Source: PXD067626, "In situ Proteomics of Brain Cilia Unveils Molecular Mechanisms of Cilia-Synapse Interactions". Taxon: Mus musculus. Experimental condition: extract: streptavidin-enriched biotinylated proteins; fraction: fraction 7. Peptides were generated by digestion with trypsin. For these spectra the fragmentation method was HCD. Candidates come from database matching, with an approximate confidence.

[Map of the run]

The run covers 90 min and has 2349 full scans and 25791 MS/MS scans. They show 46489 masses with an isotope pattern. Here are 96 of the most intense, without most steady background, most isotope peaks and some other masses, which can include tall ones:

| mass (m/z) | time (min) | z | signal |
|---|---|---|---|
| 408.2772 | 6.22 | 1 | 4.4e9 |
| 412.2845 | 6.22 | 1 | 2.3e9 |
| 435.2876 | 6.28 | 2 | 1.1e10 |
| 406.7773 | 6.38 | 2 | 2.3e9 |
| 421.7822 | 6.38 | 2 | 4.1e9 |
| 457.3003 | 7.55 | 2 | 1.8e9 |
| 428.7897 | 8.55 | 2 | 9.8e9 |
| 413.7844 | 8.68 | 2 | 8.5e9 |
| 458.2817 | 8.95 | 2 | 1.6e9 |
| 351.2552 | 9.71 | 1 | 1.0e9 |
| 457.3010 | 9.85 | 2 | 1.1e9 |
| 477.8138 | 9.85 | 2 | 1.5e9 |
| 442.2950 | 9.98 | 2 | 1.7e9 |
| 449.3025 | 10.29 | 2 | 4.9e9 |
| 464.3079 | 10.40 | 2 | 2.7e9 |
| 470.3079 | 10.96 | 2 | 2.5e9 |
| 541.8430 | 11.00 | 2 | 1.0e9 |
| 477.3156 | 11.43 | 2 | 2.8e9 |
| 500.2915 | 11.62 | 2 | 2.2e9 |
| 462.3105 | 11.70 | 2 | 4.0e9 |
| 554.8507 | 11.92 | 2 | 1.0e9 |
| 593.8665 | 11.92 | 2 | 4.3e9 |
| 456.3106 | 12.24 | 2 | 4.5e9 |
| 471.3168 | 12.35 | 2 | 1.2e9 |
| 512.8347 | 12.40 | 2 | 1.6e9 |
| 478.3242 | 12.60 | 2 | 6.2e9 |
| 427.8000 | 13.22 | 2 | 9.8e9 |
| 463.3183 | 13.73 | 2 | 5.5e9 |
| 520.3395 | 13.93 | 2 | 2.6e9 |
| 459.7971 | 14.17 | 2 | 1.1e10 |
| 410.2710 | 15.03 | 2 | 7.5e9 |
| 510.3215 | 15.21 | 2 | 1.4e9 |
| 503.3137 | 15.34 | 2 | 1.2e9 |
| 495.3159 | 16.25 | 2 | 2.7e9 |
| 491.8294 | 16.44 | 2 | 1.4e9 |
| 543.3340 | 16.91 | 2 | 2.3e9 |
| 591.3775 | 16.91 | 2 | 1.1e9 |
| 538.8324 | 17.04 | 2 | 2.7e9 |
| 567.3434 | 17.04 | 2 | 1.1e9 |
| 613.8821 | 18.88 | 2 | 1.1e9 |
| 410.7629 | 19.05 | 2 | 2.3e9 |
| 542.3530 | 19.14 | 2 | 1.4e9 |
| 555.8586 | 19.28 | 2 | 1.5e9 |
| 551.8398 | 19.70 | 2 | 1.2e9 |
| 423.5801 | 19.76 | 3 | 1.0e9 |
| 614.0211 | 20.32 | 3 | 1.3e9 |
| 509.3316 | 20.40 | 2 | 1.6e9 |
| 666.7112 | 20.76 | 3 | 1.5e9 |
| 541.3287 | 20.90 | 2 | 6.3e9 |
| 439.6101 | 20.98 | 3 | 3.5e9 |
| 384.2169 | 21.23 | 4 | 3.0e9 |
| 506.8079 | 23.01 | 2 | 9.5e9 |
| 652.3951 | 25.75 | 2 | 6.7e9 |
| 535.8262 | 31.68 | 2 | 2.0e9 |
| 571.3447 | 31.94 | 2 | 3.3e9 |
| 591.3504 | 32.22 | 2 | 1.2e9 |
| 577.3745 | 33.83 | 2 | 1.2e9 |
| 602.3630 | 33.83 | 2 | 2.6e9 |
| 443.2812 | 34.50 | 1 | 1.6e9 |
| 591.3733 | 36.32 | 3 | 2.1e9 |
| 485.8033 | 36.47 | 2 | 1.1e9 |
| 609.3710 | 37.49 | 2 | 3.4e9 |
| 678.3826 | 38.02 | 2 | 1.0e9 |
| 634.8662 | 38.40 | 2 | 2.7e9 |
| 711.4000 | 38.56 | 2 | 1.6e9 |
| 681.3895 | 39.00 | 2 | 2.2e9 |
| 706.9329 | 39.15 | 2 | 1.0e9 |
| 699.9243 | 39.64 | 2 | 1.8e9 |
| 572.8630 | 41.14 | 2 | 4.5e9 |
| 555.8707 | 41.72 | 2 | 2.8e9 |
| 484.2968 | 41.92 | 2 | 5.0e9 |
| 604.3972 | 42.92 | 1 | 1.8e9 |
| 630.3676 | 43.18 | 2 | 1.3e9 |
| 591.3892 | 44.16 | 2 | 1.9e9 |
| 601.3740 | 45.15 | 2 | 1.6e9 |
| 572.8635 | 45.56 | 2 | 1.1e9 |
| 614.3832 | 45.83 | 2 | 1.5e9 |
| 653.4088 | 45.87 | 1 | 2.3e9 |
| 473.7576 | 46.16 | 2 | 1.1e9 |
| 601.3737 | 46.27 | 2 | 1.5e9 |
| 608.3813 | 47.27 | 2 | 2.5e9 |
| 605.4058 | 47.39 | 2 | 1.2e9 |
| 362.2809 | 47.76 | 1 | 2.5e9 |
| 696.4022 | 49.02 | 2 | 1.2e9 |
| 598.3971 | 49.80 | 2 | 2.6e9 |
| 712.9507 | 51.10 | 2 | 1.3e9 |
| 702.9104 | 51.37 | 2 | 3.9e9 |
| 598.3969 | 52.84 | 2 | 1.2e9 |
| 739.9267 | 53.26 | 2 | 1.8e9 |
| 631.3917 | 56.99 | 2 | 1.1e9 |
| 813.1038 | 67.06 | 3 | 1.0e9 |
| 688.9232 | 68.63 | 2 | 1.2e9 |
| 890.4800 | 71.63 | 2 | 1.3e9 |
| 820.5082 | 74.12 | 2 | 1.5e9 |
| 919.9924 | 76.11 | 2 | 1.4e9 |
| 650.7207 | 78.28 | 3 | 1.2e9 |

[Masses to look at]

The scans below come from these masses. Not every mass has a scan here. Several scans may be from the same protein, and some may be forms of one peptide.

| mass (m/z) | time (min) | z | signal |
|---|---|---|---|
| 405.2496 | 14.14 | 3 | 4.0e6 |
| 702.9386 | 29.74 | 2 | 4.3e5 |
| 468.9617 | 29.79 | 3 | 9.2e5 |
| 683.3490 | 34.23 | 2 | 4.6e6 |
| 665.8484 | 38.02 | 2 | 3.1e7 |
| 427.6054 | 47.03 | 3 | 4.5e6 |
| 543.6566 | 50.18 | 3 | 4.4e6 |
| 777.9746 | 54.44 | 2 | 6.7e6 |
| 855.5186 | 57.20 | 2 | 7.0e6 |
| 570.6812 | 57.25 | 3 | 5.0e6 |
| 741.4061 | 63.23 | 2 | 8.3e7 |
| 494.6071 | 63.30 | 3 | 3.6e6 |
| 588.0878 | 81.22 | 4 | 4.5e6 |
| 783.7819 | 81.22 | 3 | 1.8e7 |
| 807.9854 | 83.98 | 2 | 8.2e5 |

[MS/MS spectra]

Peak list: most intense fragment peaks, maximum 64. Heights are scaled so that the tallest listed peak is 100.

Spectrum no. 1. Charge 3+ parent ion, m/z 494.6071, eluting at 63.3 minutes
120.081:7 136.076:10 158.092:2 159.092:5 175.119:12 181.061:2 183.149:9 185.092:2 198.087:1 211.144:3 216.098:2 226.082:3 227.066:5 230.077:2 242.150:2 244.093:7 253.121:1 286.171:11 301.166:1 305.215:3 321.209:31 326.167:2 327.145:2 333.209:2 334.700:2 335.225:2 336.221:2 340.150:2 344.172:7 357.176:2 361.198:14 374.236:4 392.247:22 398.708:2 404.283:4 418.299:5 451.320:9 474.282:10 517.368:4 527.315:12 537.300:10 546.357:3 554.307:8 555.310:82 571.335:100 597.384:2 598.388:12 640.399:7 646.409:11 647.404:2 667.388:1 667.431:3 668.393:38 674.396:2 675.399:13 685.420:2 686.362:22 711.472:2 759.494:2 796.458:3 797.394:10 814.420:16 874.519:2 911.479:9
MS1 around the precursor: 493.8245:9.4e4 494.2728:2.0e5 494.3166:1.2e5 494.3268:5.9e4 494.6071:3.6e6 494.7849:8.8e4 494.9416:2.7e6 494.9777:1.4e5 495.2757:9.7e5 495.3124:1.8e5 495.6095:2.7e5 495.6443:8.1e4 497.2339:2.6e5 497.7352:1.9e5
Ions assigned: y1 at 175.12 | y2 at 361.20 | y3 at 474.28 | y4 at 571.34 | y4 2+ at 286.17 | y5 at 686.36 | y6 at 814.42 | b1 at 392.25 | b2 at 555.31 | b3 at 668.39 | b4 at 796.46 | b5 at 911.48 | y1-NH3 at 158.09 | y2-NH3 at 344.17 | y4-NH3 at 554.31 | y6-NH3 at 797.39 | y6-H2O 2+ at 398.71 | b2-H2O at 537.30 | a2 at 527.32 | a3 at 640.40 | internal PI-CO at 183.15 | internal PI at 211.14 | internal QD-CO at 216.10 | internal LQ at 242.15 | internal QD at 244.09 | internal LQD at 357.18 | Y immonium at 136.08 | W immonium at 159.09 | intact tag at 305.22
Interpretation: (tmtpro)-SYLQDPIWR [99%]
From: Cytoplasmic FMR1-interacting protein 2 (Cyfip2, Q5SQX6)

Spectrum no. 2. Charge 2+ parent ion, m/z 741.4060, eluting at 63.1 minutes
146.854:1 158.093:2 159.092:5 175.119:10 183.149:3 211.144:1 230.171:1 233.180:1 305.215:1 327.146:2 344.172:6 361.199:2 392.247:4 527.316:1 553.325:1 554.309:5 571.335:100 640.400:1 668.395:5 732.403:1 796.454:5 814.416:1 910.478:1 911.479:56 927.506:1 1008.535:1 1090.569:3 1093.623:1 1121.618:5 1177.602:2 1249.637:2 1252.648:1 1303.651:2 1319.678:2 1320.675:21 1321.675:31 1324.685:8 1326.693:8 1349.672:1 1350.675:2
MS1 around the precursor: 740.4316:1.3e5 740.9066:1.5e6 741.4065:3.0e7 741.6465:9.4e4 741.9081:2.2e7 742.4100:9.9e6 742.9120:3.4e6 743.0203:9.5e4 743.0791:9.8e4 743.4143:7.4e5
The same neutral mass as scan 1, at another charge and at about the same time. Shared peaks include that scan's b1, b3, b4, b5, y1, y2, y4 and y6.
Ions assigned: y1 at 175.12 | y2 at 361.20 | y4 at 571.34 | y6 at 814.42 | y7 at 927.51 | y8 at 1090.57 | b1 at 392.25 | b3 at 668.40 | b4 at 796.45 | b5 at 911.48 | b6 at 1008.54 | b7 at 1121.62 | y1-NH3 at 158.09 | y2-NH3 at 344.17 | y4-H2O at 553.33 | y4-NH3 at 554.31 | y7-NH3 at 910.48 | a2 at 527.32 | a3 at 640.40 | a7 at 1093.62 | p-H2O 2+ at 732.40 | internal PI-CO at 183.15 | internal PI at 211.14 | W immonium at 159.09 | intact tag at 305.22
Interpretation: (tmtpro)-SYLQDPIWR [99%]
From: Cytoplasmic FMR1-interacting protein 2 (Cyfip2, Q5SQX6)

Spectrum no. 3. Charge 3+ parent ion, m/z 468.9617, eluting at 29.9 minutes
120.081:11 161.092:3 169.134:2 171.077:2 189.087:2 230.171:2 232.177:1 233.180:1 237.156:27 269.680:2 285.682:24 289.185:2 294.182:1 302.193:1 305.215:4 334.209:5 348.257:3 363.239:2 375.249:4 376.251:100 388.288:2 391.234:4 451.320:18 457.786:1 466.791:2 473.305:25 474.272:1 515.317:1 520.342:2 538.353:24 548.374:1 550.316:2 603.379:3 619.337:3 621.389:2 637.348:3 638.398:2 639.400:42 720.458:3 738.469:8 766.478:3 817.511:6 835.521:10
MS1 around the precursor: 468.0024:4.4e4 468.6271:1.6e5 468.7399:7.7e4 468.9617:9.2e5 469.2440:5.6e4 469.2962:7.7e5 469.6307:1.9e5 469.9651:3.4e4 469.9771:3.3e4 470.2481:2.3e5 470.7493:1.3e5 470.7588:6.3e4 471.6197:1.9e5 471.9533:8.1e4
Ions assigned: y1 at 451.32 | y2 at 538.35 | y2 2+ at 269.68 | y3 at 639.40 | y4 at 738.47 | y5 at 835.52 | y6 2+ at 466.79 | y7 2+ at 515.32 | b1 at 376.25 | b2 at 473.31 | b5 at 766.48 | y2-H2O at 520.34 | y3-H2O at 621.39 | y4-H2O at 720.46 | y5-H2O at 817.51 | y6-H2O 2+ at 457.79 | a1 at 348.26 | internal TS-CO at 161.09 | internal TS-H2O at 171.08 | internal TS at 189.09 | internal PPV at 294.18 | internal PPPV at 391.23 | intact tag at 305.22
Interpretation: (tmtpro)-APPPVTSK(tmtpro) [99%]
From: Exocyst complex component 8 (Exoc8, Q6PGF7)

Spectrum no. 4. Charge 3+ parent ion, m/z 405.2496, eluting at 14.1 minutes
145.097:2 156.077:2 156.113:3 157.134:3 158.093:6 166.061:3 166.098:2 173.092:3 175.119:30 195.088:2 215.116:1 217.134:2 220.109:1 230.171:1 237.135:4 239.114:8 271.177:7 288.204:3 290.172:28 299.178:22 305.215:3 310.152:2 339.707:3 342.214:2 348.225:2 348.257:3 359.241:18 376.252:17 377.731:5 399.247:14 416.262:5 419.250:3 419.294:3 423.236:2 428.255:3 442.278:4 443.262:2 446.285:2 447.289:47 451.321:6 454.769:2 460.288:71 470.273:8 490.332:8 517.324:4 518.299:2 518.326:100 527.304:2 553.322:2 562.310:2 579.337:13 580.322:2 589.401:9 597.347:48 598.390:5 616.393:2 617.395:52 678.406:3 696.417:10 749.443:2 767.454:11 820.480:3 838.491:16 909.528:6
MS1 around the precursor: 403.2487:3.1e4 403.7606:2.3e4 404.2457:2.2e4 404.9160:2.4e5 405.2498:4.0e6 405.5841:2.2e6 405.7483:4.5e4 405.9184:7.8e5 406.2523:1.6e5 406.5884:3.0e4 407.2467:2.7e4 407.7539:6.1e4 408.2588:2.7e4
Ions assigned: y1 at 175.12 | y2 at 288.20 | y3 at 359.24 | y4 at 460.29 | y5 at 597.35 | y5 2+ at 299.18 | y6 at 696.42 | y7 at 767.45 | y8 at 838.49 | b1 at 376.25 | b2 at 447.29 | b3 at 518.33 | b4 at 617.40 | b5 2+ at 377.73 | b6 2+ at 428.26 | y1-NH3 at 158.09 | y2-NH3 at 271.18 | y3-NH3 at 342.21 | y4-H2O at 442.28 | y4-NH3 at 443.26 | y5-H2O at 579.34 | y5-NH3 at 580.32 | y5-H2O 2+ at 290.17 | y6-H2O at 678.41 | y6-H2O 2+ at 339.71 | y7-H2O at 749.44 | y8-H2O at 820.48 | b6-H2O 2+ at 419.25 | b7-H2O 2+ at 454.77 | a1 at 348.26 | a2 at 419.29 | a3 at 490.33 | a4 at 589.40 | p-H2O 3+ at 399.25 | internal TA-CO at 145.10 | internal TA at 173.09 | internal VH at 237.14 | internal HT at 239.11 | internal HTA at 310.15 | internal HTAI at 423.24 | intact tag at 305.22
Interpretation: (tmtpro)-AAAVHTAIR [99%]
From: Exocyst complex component 8 (Exoc8, Q6PGF7)

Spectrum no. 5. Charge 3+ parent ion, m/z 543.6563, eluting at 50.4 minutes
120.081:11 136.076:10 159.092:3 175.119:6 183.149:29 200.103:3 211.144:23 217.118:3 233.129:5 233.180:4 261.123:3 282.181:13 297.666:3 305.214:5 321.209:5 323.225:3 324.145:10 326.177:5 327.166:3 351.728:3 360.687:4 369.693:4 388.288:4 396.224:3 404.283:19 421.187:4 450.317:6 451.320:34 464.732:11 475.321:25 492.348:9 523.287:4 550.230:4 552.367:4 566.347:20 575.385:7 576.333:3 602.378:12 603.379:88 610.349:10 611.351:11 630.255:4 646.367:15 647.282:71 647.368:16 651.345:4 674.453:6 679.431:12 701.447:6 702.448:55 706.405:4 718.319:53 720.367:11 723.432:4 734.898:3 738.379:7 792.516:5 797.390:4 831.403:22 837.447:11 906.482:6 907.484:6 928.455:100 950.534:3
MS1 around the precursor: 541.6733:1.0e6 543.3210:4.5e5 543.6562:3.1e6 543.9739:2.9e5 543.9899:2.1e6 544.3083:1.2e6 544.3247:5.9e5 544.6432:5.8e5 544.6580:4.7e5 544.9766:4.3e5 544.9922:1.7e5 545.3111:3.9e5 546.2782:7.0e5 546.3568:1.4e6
Ions assigned: y1 at 451.32 | y2 at 566.35 | y3 at 679.43 | y4 at 792.52 | b2 at 523.29 | b4 at 651.35 | b5 at 738.38 | b6 at 837.45 | b7 at 950.53 | b5-H2O at 720.37 | intact tag at 305.21
Interpretation: (tmtpro)-AM(ox)AGSVLLDK(tmtpro) [90%]
From: Cytoplasmic FMR1-interacting protein 2 (Cyfip2, Q5SQX6)

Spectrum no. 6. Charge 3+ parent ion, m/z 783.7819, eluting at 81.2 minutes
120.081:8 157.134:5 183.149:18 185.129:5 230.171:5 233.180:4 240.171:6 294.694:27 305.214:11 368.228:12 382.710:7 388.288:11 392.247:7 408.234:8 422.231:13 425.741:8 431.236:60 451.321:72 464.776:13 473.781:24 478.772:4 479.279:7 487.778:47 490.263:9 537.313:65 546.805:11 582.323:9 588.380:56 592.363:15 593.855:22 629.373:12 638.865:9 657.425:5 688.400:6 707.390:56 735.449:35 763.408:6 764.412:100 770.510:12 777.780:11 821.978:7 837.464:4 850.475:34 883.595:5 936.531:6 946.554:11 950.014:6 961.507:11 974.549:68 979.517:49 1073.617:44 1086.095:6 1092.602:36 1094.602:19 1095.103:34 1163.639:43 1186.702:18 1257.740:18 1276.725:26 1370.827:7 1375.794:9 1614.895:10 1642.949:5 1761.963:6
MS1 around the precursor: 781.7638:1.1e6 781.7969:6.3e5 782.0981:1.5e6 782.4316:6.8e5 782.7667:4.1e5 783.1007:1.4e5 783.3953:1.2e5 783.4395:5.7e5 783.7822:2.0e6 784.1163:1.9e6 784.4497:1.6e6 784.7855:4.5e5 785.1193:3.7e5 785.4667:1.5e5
Ions assigned: y1 at 451.32 | y2 at 588.38 | y2 2+ at 294.69 | y3 at 735.45 | y3 2+ at 368.23 | y4 at 850.48 | y4 2+ at 425.74 | y5 at 979.52 | y5 2+ at 490.26 | y6 at 1092.60 | y6 2+ at 546.81 | y7 at 1163.64 | y7 2+ at 582.32 | y8 at 1276.73 | y8 2+ at 638.87 | y9 at 1375.79 | y9 2+ at 688.40 | y12 at 1642.95 | y12 2+ at 821.98 | b1 at 392.25 | b2 at 479.28 | b3 at 592.36 | b4 at 707.39 | b5 at 764.41 | b7 at 974.55 | b8 at 1073.62 | b9 at 1186.70 | b10 at 1257.74 | b11 at 1370.83 | b13 at 1614.90 | b14 at 1761.96 | b15 2+ at 950.01 | y5-H2O at 961.51 | a7 at 946.55 | p-H2O 3+ at 777.78 | internal LA-CO at 157.13 | internal LA at 185.13 | F immonium at 120.08 | intact tag at 305.21
Interpretation: (tmtpro)-SSLDGPIVLAIEDFHK(tmtpro) [99%]
From: Cytoplasmic FMR1-interacting protein 2 (Cyfip2, Q5SQX6)

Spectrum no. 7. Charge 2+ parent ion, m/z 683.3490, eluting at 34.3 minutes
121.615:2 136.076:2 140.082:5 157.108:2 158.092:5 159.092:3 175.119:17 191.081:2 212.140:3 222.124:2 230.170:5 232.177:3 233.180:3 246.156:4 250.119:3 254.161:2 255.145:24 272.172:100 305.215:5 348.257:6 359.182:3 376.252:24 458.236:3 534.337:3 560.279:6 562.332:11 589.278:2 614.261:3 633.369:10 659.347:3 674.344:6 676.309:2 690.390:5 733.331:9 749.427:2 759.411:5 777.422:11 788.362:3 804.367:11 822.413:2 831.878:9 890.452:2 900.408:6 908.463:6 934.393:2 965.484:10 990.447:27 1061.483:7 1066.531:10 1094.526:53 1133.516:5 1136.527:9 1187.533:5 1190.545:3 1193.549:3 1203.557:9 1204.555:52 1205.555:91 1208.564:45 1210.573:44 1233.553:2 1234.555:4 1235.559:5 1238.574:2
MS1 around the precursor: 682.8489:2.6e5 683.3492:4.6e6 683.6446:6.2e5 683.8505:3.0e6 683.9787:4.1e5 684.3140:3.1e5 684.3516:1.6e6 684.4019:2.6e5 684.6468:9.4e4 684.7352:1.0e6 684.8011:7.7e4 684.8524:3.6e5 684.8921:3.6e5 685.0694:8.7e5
Ions assigned: y1 at 175.12 | y2 at 272.17 | y4 at 458.24 | y5 at 589.28 | y6 at 676.31 | y7 at 733.33 | y8 at 804.37 | y9 at 990.45 | b1 at 376.25 | b2 at 562.33 | b3 at 633.37 | b4 at 690.39 | b5 at 777.42 | b6 at 908.46 | b7 at 965.48 | b8 at 1094.53 | y1-H2O at 157.11 | y1-NH3 at 158.09 | y2-H2O at 254.16 | y2-NH3 at 255.15 | b5-H2O at 759.41 | b6-H2O at 890.45 | a1 at 348.26 | a2 at 534.34 | a5 at 749.43 | a8 at 1066.53 | p-H2O 2+ at 674.34 | W immonium at 159.09 | intact tag at 305.22
Interpretation: (tmtpro)-AWAGSMGEPR [99%]
From: Probable N-acetyltransferase 14 (Nat14, Q8BVG8)

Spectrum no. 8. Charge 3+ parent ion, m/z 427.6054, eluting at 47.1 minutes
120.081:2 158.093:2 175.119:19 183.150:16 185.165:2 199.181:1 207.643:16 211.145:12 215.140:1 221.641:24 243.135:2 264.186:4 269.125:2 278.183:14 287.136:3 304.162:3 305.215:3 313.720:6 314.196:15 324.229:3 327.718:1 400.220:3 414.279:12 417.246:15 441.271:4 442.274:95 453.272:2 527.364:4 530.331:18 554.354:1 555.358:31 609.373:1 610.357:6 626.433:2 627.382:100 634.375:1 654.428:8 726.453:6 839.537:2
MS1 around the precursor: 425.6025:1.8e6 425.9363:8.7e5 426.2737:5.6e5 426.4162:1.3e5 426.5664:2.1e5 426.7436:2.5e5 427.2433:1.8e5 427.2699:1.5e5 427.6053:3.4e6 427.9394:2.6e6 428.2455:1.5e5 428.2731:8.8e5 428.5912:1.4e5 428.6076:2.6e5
Ions assigned: y1 at 175.12 | y2 at 304.16 | y3 at 417.25 | y4 at 530.33 | y5 at 627.38 | y5 2+ at 314.20 | y6 at 726.45 | y7 at 839.54 | b1 at 442.27 | b1 2+ at 221.64 | b2 at 555.36 | b2 2+ at 278.18 | b3 at 654.43 | b3 2+ at 327.72 | y1-NH3 at 158.09 | y2-NH3 at 287.14 | y3-NH3 at 400.22 | y5-H2O at 609.37 | y5-NH3 at 610.36 | a1 at 414.28 | a2 at 527.36 | a3 at 626.43 | internal PL-CO at 183.15 | internal PL at 211.15 | internal IE-CO at 215.14 | internal IE at 243.14 | internal PLI at 324.23 | internal PLIE at 453.27 | intact tag at 305.22
Interpretation: (tmtpro)-HLVPLIER [99%]
From: Cytoplasmic FMR1-interacting protein 2 (Cyfip2, Q5SQX6) (or a close relative)

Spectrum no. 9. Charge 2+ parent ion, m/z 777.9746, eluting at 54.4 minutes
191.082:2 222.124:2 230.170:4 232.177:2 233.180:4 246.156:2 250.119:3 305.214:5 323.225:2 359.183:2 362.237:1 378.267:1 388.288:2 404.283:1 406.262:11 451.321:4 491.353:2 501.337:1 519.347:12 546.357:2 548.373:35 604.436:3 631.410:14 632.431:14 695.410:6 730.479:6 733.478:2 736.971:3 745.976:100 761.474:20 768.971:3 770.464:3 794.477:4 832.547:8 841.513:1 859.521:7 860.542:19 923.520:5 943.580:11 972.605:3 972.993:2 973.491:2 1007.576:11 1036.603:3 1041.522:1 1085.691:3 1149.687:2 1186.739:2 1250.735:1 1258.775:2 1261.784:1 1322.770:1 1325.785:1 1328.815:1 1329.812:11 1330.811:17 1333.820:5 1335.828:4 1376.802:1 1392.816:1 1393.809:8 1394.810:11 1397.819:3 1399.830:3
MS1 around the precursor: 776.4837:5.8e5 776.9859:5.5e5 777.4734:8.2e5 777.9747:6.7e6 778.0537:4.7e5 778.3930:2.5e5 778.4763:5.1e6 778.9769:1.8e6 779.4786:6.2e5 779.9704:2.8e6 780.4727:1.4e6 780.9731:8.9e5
Ions assigned: y1 at 451.32 | y2 at 548.37 | y3 at 695.41 | y4 at 794.48 | y5 at 923.52 | y6 at 1036.60 | y7 at 1149.69 | b1 at 406.26 | b2 at 519.35 | b3 at 632.43 | b4 at 761.47 | b5 at 860.54 | b6 at 1007.58 | y3-CH4SO at 631.41 | y4-CH4SO at 730.48 | y5-CH4SO at 859.52 | y6-CH4SO at 972.61 | y7-CH4SO at 1085.69 | b2-H2O at 501.34 | b6-CH4SO at 943.58 | a1 at 378.27 | a2 at 491.35 | a3 at 604.44 | a4 at 733.48 | a5 at 832.55 | p-CH4SO 2+ at 745.98 | p-H2O 2+ at 768.97 | intact tag at 305.21
Interpretation: (tmtpro)-TLIEVM(ox)PK(tmtpro) [99%]
From: Cytoplasmic FMR1-interacting protein 2 (Cyfip2, Q5SQX6)

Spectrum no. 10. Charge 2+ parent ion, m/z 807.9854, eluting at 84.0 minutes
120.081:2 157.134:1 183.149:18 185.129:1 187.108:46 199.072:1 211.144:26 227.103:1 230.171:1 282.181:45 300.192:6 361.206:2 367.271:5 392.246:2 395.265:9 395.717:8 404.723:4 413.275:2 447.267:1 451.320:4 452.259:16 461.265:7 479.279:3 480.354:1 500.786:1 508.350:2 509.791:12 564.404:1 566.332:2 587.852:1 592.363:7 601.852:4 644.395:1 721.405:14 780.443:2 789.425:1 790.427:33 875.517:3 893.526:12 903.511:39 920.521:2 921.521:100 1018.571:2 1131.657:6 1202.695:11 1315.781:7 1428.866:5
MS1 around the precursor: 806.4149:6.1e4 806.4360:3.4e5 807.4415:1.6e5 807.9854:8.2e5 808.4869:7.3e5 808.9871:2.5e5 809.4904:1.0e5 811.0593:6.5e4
Ions assigned: y2 at 187.11 | y3 at 300.19 | y4 at 413.28 | b1 at 392.25 | b2 at 479.28 | b3 at 592.36 | b4 at 721.41 | b6 at 921.52 | b7 at 1018.57 | b8 at 1131.66 | b9 at 1202.70 | b10 at 1315.78 | b11 at 1428.87 | y3-H2O at 282.18 | y4-H2O at 395.27 | b2-H2O at 461.27 | b5-H2O at 790.43 | b6-H2O at 903.51 | a6 at 893.53 | internal LA-CO at 157.13 | internal IP-CO at 183.15 | internal LA at 185.13 | internal IP at 211.14 | internal PLALL at 508.35
Interpretation: (tmtpro)-SSLESIPLALLPA [99%]
From: Exocyst complex component 8 (Exoc8, Q6PGF7)

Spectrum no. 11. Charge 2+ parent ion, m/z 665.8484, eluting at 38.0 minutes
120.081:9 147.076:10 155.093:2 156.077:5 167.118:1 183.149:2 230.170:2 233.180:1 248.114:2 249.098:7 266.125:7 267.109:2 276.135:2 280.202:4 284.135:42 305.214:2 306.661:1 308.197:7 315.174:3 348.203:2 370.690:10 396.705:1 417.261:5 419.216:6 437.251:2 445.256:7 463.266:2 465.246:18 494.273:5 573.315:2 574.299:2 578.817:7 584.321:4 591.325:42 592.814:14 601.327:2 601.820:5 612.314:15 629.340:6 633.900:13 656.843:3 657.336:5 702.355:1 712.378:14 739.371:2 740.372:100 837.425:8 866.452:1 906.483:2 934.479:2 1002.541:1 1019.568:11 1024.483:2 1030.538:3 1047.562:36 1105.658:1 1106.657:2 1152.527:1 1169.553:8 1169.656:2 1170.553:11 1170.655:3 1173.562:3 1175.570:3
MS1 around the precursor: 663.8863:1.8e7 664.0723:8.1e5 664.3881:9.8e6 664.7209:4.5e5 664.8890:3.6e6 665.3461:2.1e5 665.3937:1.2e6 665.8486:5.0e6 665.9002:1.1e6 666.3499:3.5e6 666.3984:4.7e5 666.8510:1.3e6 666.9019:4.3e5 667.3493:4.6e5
Ions assigned: y1 at 147.08 | y2 at 284.14 | y4 at 494.27 | y5 at 591.33 | y7 at 866.45 | b1 at 465.25 | b2 at 612.31 | b3 at 740.37 | b4 at 837.43 | b5 at 934.48 | b6 at 1047.56 | b7 2+ at 592.81 | y2-H2O at 266.13 | y2-NH3 at 267.11 | y5-NH3 at 574.30 | y6-NH3 at 702.36 | b6-NH3 at 1030.54 | a1 at 437.25 | a2 at 584.32 | a3 at 712.38 | a5 at 906.48 | a6 at 1019.57 | p-H2O 2+ at 656.84 | p-NH3 2+ at 657.34 | internal FQ at 276.14 | internal PPI at 308.20 | internal PIH at 348.20 | internal PPIH at 445.26 | F immonium at 120.08 | intact tag at 305.21
Interpretation: (tmtpro)-C(cam)FQPPIHQ [99%]
From: Cytoplasmic FMR1-interacting protein 2 (Cyfip2, Q5SQX6) (or a close relative)

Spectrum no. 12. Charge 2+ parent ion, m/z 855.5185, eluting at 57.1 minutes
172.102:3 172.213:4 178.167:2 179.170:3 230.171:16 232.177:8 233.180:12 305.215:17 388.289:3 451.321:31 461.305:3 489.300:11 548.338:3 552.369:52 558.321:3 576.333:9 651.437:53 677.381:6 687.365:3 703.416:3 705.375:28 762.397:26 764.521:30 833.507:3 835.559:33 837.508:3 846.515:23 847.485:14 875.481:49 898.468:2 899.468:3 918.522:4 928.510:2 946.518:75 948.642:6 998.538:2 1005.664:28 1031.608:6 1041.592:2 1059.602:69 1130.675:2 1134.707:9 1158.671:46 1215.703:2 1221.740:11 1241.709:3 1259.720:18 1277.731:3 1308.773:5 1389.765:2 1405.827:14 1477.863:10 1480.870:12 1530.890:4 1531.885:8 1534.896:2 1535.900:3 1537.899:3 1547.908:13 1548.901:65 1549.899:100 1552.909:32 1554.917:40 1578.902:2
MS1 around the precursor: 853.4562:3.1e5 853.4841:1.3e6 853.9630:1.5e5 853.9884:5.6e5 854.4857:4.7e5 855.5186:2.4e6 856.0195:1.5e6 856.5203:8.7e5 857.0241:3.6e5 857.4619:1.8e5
Ions assigned: y1 at 451.32 | y2 at 552.37 | y3 at 651.44 | y4 at 764.52 | y5 at 835.56 | y6 at 948.64 | y7 at 1005.66 | y8 at 1134.71 | y9 at 1221.74 | y10 at 1308.77 | b2 at 489.30 | b3 at 576.33 | b4 at 705.38 | b5 at 762.40 | b6 at 875.48 | b7 at 946.52 | b8 at 1059.60 | b9 at 1158.67 | b10 at 1259.72 | b3-H2O at 558.32 | b4-H2O at 687.37 | b7-H2O at 928.51 | b8-H2O at 1041.59 | b10-H2O at 1241.71 | a2 at 461.31 | a3 at 548.34 | a4 at 677.38 | a6 at 847.49 | a7 at 918.52 | a8 at 1031.61 | a9 at 1130.68 | p-H2O 2+ at 846.52 | intact tag at 305.22
Interpretation: (tmtpro)-PSSEGLAIVTK(tmtpro) [99%]
From: RNA-binding protein Ro60 (RO60, O08848)

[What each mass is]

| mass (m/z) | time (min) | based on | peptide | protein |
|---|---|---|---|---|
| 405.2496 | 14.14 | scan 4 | (tmtpro)-AAAVHTAIR | Exoc8 |
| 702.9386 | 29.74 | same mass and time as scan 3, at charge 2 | (tmtpro)-APPPVTSK(tmtpro) | Exoc8 |
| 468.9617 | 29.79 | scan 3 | (tmtpro)-APPPVTSK(tmtpro) | Exoc8 |
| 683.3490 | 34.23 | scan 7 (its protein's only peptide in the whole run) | (tmtpro)-AWAGSMGEPR | Nat14 (rests on one peptide) |
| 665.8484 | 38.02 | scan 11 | (tmtpro)-C(cam)FQPPIHQ | Cyfip2 (or a close relative) |
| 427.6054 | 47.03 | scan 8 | (tmtpro)-HLVPLIER | Cyfip2 (or a close relative) |
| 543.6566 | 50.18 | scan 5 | (tmtpro)-AM(ox)AGSVLLDK(tmtpro) | Cyfip2 |
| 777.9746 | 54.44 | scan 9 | (tmtpro)-TLIEVM(ox)PK(tmtpro) | Cyfip2 |
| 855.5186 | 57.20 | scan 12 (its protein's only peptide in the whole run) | (tmtpro)-PSSEGLAIVTK(tmtpro) | RO60 (rests on one peptide) |
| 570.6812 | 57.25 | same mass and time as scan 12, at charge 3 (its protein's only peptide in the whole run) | (tmtpro)-PSSEGLAIVTK(tmtpro) | RO60 (rests on one peptide) |
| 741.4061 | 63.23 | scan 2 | (tmtpro)-SYLQDPIWR | Cyfip2 |
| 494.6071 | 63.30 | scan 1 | (tmtpro)-SYLQDPIWR | Cyfip2 |
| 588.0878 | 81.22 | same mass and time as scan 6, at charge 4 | (tmtpro)-SSLDGPIVLAIEDFHK(tmtpro) | Cyfip2 |
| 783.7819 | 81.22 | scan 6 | (tmtpro)-SSLDGPIVLAIEDFHK(tmtpro) | Cyfip2 |
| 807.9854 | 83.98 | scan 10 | (tmtpro)-SSLESIPLALLPA | Exoc8 |

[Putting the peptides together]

- Scans 1, 2, 5, 6, 8, 9 and 11: 6 peptides of Cytoplasmic FMR1-interacting protein 2 (Cyfip2, Q5SQX6). These scans cover residues 581-596, 715-724, 950-957, 1057-1064, 1101-1109 and 1240-1247 of its 1253 residues. 2 of the peptides could also come from a close relative.
- Scans 3, 4 and 10: 3 peptides of Exocyst complex component 8 (Exoc8, Q6PGF7). These scans cover residues 92-104, 291-298 and 427-435 of its 716 residues.